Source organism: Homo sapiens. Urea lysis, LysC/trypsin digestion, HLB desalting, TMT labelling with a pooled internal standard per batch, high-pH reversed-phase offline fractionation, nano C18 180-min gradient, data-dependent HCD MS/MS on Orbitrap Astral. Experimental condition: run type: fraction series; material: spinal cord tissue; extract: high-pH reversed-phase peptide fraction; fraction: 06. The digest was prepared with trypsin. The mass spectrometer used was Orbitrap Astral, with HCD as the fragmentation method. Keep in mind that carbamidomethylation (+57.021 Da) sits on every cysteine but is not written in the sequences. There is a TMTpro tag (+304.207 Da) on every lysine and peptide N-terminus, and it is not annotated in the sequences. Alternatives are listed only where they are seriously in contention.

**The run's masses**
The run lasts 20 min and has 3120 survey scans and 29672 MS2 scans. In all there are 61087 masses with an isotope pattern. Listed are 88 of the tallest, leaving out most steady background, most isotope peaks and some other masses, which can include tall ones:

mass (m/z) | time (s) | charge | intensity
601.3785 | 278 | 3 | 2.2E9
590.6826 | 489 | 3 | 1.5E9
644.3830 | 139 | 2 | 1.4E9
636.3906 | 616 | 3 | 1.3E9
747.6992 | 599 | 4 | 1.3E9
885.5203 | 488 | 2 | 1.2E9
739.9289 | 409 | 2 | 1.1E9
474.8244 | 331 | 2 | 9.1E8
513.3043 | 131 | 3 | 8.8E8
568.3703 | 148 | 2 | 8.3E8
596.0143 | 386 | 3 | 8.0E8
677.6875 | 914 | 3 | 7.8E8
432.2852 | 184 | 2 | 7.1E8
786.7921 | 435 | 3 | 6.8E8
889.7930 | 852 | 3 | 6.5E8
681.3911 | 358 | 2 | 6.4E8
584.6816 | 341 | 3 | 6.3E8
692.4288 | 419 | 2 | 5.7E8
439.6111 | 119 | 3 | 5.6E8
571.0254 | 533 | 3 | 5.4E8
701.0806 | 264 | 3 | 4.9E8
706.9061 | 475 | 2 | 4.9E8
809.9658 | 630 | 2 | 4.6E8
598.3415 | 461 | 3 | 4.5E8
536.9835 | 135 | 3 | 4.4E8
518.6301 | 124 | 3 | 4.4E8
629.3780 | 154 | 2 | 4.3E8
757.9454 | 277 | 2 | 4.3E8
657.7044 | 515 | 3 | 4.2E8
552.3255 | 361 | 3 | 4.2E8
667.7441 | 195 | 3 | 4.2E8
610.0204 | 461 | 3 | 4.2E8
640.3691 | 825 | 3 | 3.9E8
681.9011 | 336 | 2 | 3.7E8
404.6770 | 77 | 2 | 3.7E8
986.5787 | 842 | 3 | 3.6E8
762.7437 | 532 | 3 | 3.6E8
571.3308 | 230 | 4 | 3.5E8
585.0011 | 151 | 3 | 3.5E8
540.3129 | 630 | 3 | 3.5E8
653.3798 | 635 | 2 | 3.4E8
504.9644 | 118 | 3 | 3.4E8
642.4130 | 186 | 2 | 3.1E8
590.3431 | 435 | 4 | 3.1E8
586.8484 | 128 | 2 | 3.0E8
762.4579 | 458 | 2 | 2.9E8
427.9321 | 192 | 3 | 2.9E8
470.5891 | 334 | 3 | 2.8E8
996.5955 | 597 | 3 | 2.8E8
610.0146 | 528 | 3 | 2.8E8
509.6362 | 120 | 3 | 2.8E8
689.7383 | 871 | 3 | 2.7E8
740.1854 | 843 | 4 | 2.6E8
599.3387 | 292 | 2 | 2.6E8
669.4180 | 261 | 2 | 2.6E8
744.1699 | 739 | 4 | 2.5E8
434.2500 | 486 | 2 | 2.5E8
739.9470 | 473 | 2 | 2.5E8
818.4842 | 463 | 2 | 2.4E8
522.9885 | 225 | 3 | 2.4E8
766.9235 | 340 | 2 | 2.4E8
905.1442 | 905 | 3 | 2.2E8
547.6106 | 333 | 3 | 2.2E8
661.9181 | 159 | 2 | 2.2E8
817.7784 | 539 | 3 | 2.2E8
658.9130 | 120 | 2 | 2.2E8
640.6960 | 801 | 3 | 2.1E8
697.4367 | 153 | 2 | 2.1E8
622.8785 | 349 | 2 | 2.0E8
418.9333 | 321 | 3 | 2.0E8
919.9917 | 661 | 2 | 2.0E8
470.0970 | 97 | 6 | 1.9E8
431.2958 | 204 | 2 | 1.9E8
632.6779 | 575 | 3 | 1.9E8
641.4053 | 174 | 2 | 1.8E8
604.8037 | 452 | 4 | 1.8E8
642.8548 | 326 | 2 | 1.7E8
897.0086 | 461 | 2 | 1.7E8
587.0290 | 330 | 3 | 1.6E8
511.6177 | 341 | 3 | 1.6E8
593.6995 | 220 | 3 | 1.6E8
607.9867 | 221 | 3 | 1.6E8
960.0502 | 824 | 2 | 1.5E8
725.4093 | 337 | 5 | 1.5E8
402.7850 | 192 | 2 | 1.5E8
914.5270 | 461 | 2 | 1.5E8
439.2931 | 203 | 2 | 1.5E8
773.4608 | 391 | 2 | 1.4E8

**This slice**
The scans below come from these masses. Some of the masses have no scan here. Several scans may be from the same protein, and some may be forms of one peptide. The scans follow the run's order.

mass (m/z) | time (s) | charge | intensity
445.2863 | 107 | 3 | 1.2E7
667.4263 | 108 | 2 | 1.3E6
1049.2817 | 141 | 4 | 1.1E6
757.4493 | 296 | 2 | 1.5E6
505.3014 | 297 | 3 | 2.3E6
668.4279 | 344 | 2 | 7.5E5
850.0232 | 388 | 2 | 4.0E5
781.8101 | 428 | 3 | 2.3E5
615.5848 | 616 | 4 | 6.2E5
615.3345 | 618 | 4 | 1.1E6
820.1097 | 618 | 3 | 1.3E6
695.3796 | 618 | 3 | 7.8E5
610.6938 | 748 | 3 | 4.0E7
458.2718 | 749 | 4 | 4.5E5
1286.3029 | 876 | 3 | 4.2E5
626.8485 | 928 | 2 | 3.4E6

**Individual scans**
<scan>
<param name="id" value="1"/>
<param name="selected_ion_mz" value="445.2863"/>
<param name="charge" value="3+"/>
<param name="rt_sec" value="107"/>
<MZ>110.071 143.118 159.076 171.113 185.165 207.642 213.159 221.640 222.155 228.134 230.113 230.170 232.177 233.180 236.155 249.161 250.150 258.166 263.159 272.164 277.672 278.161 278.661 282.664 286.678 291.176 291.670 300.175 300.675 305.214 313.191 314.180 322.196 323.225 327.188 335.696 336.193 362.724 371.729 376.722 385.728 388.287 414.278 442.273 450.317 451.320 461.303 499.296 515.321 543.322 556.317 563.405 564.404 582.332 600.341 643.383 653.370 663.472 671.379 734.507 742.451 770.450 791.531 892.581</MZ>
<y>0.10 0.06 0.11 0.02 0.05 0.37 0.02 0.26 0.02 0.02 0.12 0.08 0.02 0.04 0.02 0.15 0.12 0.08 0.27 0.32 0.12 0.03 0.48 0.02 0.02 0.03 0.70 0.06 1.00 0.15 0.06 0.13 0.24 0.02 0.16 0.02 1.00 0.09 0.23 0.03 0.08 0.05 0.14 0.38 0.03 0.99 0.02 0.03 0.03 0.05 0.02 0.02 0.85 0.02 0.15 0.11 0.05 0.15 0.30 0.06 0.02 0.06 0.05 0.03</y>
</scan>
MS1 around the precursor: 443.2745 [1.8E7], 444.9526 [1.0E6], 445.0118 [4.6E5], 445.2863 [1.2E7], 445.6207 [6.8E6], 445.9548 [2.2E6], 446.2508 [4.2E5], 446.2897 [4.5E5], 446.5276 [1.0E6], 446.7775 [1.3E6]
Best hit: HTGAVLK (99%)
Protein: Dolichyl-diphosphooligosaccharide--protein glycosyltransferase subunit 1 (RPN1, P04843)
Matched peaks: y1 (451.320) | y2 (564.404) | y3 (663.472) | y4 (734.507) | y5 (791.531) | y6 (892.581) | b1 (442.273) | b1^2+ (221.640) | b2 (543.322) | b2^2+ (272.164) | b3 (600.341) | b3^2+ (300.675) | b4 (671.379) | b4^2+ (336.193) | b5 (770.450) | b5^2+ (385.728) | b2-18^2+ (263.159) | b3-18 (582.332) | b3-18^2+ (291.670) | b4-18 (653.370) | b4-18^2+ (327.188) | b5-18^2+ (376.722) | a1 (414.278) | a2 (515.321) | a4 (643.383) | a5 (742.451) | internal-AV-28 (143.118) | internal-TG (159.076) | internal-AV (171.113) | internal-VL-28 (185.165) | internal-VL (213.159) | internal-GAV (228.134) | internal-TGA (230.113) | imm H (110.071) | tag ion (305.214)

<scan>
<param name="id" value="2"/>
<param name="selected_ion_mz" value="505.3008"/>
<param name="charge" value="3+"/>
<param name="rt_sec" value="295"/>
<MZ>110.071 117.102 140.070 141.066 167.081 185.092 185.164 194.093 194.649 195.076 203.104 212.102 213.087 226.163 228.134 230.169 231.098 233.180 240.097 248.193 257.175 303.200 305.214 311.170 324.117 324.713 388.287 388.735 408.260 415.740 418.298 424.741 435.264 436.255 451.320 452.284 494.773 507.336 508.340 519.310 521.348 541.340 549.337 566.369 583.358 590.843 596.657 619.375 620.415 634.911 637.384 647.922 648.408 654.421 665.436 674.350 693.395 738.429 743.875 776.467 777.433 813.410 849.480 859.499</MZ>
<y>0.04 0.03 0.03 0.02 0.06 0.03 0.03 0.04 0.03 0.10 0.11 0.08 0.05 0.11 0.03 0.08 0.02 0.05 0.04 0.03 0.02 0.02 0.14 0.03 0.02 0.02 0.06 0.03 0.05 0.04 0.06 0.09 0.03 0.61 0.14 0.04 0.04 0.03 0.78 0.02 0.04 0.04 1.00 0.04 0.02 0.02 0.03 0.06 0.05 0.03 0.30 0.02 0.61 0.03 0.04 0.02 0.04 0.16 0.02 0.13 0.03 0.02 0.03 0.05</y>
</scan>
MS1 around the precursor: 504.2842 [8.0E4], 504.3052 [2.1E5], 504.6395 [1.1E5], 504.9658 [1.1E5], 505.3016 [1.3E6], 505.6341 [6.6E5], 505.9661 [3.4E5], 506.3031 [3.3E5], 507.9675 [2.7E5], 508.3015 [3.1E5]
Best hit: MLVQTEGK (99%)
Protein: Probable bifunctional dTTP/UTP pyrophosphatase/methyltransferase protein (ASMTL, O95671)
Matched peaks: y1 (451.320) | y1^2+ (226.163) | y2 (508.340) | y3 (637.384) | y4 (738.429) | b1 (436.255) | b2 (549.337) | b3 (648.408) | b4 (776.467) | y3-18 (619.375) | y5-18^2+ (424.741) | b5-18 (859.499) | a1 (408.260) | a2 (521.348) | a3 (620.415) | internal-TE-28 (203.104) | internal-TE-18 (213.087) | internal-VQ (228.134) | internal-TE (231.098) | tag ion (305.214)

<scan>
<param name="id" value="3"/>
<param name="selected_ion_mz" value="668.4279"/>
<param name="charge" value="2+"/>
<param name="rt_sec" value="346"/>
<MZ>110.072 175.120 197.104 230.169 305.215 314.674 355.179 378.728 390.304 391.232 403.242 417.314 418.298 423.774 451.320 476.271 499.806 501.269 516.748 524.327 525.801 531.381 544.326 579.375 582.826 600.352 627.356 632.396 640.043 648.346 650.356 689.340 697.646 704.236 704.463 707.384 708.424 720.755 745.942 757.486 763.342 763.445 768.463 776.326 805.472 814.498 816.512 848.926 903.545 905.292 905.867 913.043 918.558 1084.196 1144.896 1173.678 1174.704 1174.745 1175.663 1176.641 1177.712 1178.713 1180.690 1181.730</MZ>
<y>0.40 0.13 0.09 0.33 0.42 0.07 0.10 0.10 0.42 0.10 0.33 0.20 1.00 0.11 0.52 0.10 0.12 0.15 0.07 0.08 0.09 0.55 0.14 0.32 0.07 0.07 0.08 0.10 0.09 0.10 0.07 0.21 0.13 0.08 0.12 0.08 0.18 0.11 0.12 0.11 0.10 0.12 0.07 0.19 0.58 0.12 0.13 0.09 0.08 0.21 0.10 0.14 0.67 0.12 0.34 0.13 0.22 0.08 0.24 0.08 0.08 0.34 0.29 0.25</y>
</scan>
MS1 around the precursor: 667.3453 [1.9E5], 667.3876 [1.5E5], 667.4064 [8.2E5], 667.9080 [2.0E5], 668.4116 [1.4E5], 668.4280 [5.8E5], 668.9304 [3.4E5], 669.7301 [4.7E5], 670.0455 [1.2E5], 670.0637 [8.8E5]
Best hit: ILPEGAK (99%)
Protein: Dolichyl-diphosphooligosaccharide--protein glycosyltransferase subunit 1 (RPN1, P04843)
Matched peaks: y1 (451.320) | y3 (579.375) | y4 (708.424) | y5 (805.472) | y5^2+ (403.242) | y6 (918.558) | b1 (418.298) | b2 (531.381) | b4 (757.486) | b5 (814.498) | a1 (390.304) | tag ion (305.215)

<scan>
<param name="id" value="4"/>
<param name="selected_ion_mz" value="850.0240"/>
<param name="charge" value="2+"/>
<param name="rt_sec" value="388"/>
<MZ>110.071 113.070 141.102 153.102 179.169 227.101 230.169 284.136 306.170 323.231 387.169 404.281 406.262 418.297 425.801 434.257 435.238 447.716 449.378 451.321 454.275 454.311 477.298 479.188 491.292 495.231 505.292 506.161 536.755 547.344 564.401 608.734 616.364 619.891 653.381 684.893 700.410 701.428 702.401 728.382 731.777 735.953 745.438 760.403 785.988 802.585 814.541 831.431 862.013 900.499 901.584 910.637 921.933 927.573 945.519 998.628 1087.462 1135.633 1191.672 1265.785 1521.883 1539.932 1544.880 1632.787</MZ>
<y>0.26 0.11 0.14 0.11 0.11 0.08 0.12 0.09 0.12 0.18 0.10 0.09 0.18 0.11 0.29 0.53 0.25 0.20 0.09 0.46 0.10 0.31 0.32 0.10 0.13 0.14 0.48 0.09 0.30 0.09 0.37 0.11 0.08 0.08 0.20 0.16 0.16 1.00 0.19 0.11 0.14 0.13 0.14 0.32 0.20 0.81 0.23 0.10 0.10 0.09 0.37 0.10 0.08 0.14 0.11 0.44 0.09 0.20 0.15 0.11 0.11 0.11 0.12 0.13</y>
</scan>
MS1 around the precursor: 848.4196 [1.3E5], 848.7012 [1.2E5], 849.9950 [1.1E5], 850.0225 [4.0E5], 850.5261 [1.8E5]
Best hit: EAPVPSLHLK (99%)
Protein: Adipose-secreted signaling protein (ADISSP, Q9GZN8)
Matched peaks: y1 (451.321) | y2 (564.401) | y4 (814.541) | y5 (901.584) | y6 (998.628) | y9 (1265.785) | b1 (434.257) | b2 (505.292) | b4 (701.428) | b8 (1135.633) | a1 (406.262) | a2 (477.298) | imm H (110.071)

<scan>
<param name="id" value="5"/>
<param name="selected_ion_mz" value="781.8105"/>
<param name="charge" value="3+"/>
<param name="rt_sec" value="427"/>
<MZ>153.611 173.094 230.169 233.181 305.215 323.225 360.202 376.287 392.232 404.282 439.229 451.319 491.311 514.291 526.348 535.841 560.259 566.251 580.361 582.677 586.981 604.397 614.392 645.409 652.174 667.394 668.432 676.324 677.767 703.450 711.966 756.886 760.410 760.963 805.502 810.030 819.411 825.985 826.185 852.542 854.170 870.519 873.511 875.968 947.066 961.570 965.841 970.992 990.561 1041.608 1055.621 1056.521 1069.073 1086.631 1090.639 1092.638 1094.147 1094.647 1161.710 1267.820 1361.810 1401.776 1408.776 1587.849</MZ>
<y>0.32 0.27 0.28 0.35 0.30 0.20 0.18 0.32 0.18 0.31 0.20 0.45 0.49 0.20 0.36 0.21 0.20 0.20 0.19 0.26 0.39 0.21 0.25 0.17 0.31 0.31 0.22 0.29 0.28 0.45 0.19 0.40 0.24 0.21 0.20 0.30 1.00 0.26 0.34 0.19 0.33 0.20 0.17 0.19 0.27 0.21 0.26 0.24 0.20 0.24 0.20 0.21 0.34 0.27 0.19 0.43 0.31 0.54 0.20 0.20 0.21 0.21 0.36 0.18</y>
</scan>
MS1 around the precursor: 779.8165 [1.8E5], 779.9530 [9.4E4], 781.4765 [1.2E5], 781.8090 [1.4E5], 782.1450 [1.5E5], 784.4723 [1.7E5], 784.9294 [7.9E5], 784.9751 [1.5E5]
Best hit: VSIAVKQADEIEK with an M+1 precursor (99%)
Protein: Actin-related protein 2/3 complex subunit 4 (ARPC4, P59998)
Matched peaks: y1 (451.319) | y2 (580.361) | b1 (404.282) | b2 (491.311) | b3 (604.397) | b8^2+ (703.450) | b9^2+ (760.963) | y9-17^2+ (825.985) | y12-17^2+ (961.570) | b11-17^2+ (873.511) | a1 (376.287) | tag ion (305.215)

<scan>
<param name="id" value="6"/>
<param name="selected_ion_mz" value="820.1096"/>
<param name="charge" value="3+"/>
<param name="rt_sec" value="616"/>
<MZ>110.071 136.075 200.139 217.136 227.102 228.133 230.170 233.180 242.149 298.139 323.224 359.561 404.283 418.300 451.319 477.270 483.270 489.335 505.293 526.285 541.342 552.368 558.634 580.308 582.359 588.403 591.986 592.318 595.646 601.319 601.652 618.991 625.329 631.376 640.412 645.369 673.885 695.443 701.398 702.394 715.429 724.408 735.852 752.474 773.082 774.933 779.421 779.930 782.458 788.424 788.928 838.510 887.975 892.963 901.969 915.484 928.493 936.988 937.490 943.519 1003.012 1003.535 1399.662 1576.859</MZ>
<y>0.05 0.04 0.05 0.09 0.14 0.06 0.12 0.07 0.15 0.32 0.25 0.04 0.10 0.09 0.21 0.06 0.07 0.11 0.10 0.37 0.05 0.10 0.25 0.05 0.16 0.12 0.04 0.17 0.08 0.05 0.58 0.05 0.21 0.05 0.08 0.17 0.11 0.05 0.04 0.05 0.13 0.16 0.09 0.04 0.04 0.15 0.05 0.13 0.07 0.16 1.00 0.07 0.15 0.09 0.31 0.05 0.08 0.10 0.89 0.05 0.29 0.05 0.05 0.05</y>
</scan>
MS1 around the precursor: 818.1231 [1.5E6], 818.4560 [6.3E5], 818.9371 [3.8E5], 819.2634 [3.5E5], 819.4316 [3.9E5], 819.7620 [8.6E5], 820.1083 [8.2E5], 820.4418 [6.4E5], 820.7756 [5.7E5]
Best hit: EAPLNNFSVAQCQLMK (90%)
Protein: RAC-alpha serine/threonine-protein kinase (AKT1, P31749)
Matched peaks: y1 (451.319) | y2 (582.359) | y3 (695.443) | b2 (505.293) | b4 (715.429) | b6 (943.519)

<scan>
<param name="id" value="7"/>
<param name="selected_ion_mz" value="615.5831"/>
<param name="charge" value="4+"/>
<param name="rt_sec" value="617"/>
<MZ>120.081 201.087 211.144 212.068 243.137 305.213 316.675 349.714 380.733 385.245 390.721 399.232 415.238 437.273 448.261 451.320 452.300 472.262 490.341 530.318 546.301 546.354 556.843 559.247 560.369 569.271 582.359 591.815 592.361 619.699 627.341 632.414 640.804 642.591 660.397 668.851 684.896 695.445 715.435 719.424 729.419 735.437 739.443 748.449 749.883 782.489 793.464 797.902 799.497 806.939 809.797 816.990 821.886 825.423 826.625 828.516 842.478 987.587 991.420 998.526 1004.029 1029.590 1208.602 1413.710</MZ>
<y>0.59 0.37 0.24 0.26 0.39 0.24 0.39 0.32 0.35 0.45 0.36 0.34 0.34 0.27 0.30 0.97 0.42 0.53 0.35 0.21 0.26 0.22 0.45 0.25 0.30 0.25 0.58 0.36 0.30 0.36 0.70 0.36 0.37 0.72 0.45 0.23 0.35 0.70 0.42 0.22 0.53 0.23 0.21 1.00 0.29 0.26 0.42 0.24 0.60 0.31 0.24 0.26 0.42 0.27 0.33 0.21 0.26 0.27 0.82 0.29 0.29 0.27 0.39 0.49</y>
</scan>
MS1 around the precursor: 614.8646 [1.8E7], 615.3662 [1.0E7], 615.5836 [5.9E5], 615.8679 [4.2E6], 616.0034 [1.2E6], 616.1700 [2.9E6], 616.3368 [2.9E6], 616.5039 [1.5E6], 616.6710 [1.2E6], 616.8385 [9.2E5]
Best hit: EAPLNNFSVAQCQLMK with an M+1 precursor (90%)
Protein: RAC-alpha serine/threonine-protein kinase (AKT1, P31749)
Matched peaks: y1 (451.320) | y2 (582.359) | y3 (695.445) | y7^2+ (591.815) | b4 (715.435) | y10-17^2+ (749.883) | y15-18^2+ (1004.029) | imm F (120.081) | tag ion (305.213)

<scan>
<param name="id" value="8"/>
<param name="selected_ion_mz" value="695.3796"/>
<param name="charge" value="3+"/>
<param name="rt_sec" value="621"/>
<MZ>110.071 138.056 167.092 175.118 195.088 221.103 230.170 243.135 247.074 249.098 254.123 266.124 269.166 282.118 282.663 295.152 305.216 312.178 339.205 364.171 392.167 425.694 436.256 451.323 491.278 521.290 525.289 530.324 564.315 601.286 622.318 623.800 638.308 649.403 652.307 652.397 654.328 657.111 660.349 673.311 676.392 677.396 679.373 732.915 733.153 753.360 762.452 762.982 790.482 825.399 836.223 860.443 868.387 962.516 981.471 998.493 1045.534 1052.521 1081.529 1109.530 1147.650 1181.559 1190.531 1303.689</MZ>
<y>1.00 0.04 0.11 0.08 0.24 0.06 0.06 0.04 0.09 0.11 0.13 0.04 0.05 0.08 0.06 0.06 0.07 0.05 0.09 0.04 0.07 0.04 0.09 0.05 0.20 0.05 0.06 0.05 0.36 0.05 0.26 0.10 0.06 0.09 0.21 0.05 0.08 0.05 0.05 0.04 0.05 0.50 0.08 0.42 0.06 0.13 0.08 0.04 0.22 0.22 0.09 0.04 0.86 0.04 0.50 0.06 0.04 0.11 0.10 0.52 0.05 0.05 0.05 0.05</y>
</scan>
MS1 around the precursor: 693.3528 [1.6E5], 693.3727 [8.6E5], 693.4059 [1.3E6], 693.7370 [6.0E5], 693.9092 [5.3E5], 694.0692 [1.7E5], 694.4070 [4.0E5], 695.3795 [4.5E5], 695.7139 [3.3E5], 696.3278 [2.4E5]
Best hit: MQLLLENLGNENVHR (99%)
Protein: Importin subunit beta-1 (KPNB1, Q14974)
Matched peaks: y1 (175.118) | y2 (312.178) | y4 (525.289) | y5 (654.328) | y7 (825.399) | y9 (1052.521) | y10 (1181.559) | b1 (436.256) | b2 (564.315) | b3 (677.396) | b4 (790.482) | y2-17 (295.152) | a3 (649.403) | imm H (110.071) | tag ion (305.216)

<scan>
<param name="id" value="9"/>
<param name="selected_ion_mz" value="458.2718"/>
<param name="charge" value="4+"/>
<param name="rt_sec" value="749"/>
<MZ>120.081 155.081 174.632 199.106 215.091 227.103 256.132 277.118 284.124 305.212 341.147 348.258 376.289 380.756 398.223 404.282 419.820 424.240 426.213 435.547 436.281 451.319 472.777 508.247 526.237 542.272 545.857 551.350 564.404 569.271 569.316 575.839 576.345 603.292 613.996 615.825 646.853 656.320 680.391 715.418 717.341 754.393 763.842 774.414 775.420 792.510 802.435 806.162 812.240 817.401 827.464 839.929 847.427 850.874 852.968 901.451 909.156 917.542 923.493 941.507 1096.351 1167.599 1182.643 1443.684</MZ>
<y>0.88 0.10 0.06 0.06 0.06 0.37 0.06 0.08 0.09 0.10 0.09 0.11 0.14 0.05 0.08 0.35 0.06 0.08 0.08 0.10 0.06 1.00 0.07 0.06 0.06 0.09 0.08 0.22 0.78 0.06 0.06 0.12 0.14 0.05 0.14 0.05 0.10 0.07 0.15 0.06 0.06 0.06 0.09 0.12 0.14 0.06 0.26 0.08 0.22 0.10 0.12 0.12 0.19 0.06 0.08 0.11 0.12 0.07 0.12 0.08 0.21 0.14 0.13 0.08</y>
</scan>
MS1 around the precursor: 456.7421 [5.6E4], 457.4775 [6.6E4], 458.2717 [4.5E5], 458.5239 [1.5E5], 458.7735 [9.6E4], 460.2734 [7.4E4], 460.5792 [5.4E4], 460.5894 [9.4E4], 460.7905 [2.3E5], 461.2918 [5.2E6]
Best hit: VFEFGGPEVLK (99%)
Protein: Quinone oxidoreductase (CRYZ, Q08257)
Matched peaks: y1 (451.319) | y2 (564.404) | y4 (792.510) | y8^2+ (575.839) | b1 (404.282) | b2 (551.350) | b3 (680.391) | b4 (827.464) | b6 (941.507) | b8 (1167.599) | y5-18^2+ (436.281) | b6-18 (923.493) | a1 (376.289) | internal-GP (155.081) | internal-PE-28 (199.106) | internal-PE (227.103) | internal-FE (277.118) | internal-GPE (284.124) | internal-GGPE (341.147) | imm F (120.081) | tag ion (305.212) | y8^2+ M+1 (576.345)

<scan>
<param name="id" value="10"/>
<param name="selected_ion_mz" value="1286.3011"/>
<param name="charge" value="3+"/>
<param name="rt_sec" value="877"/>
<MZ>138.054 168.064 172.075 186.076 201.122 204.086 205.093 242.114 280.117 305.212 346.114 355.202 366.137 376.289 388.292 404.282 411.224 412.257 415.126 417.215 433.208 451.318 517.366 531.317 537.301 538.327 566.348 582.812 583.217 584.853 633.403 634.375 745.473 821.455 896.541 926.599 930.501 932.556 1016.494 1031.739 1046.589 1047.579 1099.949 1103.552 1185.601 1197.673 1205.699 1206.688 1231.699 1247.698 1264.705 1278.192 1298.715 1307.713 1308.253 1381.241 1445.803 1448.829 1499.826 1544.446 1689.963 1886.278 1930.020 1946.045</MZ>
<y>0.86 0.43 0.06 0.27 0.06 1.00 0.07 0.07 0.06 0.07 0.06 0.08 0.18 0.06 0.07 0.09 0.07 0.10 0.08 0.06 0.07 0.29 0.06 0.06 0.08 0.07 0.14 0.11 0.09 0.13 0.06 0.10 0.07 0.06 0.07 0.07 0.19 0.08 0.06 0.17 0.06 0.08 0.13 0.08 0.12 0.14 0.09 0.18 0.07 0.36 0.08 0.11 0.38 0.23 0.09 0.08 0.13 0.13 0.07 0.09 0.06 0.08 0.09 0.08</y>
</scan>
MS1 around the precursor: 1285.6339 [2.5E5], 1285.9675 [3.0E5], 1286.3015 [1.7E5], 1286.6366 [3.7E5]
Best hit: unassigned

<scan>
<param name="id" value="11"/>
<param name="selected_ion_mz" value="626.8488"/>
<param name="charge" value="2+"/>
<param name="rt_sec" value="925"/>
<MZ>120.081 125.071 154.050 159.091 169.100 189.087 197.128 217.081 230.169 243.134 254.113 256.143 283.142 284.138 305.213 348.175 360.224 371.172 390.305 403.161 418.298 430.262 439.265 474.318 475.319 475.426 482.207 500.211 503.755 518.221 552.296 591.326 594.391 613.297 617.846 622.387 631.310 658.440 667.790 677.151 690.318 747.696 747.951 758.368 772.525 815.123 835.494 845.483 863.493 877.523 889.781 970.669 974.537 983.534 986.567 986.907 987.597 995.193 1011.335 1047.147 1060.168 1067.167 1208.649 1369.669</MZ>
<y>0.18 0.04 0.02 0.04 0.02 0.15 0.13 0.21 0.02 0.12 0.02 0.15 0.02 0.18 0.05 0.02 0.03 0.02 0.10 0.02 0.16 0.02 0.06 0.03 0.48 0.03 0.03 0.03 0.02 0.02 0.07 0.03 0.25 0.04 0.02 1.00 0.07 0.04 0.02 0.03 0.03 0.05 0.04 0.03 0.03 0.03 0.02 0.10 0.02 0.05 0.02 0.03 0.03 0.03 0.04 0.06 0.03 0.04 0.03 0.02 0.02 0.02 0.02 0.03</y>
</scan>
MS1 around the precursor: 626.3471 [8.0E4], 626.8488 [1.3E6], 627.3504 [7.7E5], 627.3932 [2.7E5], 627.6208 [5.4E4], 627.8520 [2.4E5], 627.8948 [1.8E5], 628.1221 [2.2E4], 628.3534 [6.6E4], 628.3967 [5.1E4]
Best hit: IGFPWSEI (80%)
Protein: Moesin (MSN, P26038) (or a close relative), if the peptide is right
Matched peaks: y3 (348.175) | y5 (631.310) | b1 (418.298) | b2 (475.319) | b3 (622.387) | y2-18 (243.134) | y5-18 (613.297) | b6-18 (974.537) | a1 (390.305) | a3 (594.391) | precursor-18^2+ (617.846) | internal-SE-28 (189.087) | internal-SE (217.081) | internal-PW-28 (256.143) | internal-PW (284.138) | internal-PWS (371.172) | internal-WSE (403.161) | internal-PWSE (500.211) | imm F (120.081) | imm W (159.091) | tag ion (305.213)

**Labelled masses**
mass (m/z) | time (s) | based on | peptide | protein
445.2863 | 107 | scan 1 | HTGAVLK | RPN1
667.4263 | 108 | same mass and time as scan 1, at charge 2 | HTGAVLK | RPN1
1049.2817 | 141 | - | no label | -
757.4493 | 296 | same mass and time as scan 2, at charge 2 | MLVQTEGK | ASMTL
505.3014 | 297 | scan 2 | MLVQTEGK | ASMTL
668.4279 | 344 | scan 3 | ILPEGAK | RPN1
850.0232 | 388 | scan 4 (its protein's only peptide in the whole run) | EAPVPSLHLK | ADISSP (rests on one peptide)
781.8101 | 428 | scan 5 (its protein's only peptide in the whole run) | VSIAVKQADEIEK with an M+1 precursor | ARPC4 (rests on one peptide)
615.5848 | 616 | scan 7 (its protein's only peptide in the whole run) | EAPLNNFSVAQCQLMK with an M+1 precursor | AKT1 (rests on one peptide)
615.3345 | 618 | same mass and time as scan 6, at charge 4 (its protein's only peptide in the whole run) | EAPLNNFSVAQCQLMK | AKT1 (rests on one peptide)
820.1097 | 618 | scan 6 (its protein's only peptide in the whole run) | EAPLNNFSVAQCQLMK | AKT1 (rests on one peptide)
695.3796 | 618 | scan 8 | MQLLLENLGNENVHR | KPNB1
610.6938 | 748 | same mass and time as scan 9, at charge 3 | VFEFGGPEVLK | CRYZ
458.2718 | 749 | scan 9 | VFEFGGPEVLK | CRYZ
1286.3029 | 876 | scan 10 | no label | -
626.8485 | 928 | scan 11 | IGFPWSEI (uncertain) | MSN (or a close relative), if the peptide is right

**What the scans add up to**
- Scans 1 and 3: 2 peptides of Dolichyl-diphosphooligosaccharide--protein glycosyltransferase subunit 1 (RPN1, P04843). These scans cover residues 252-258 and 373-379 of its 607 residues.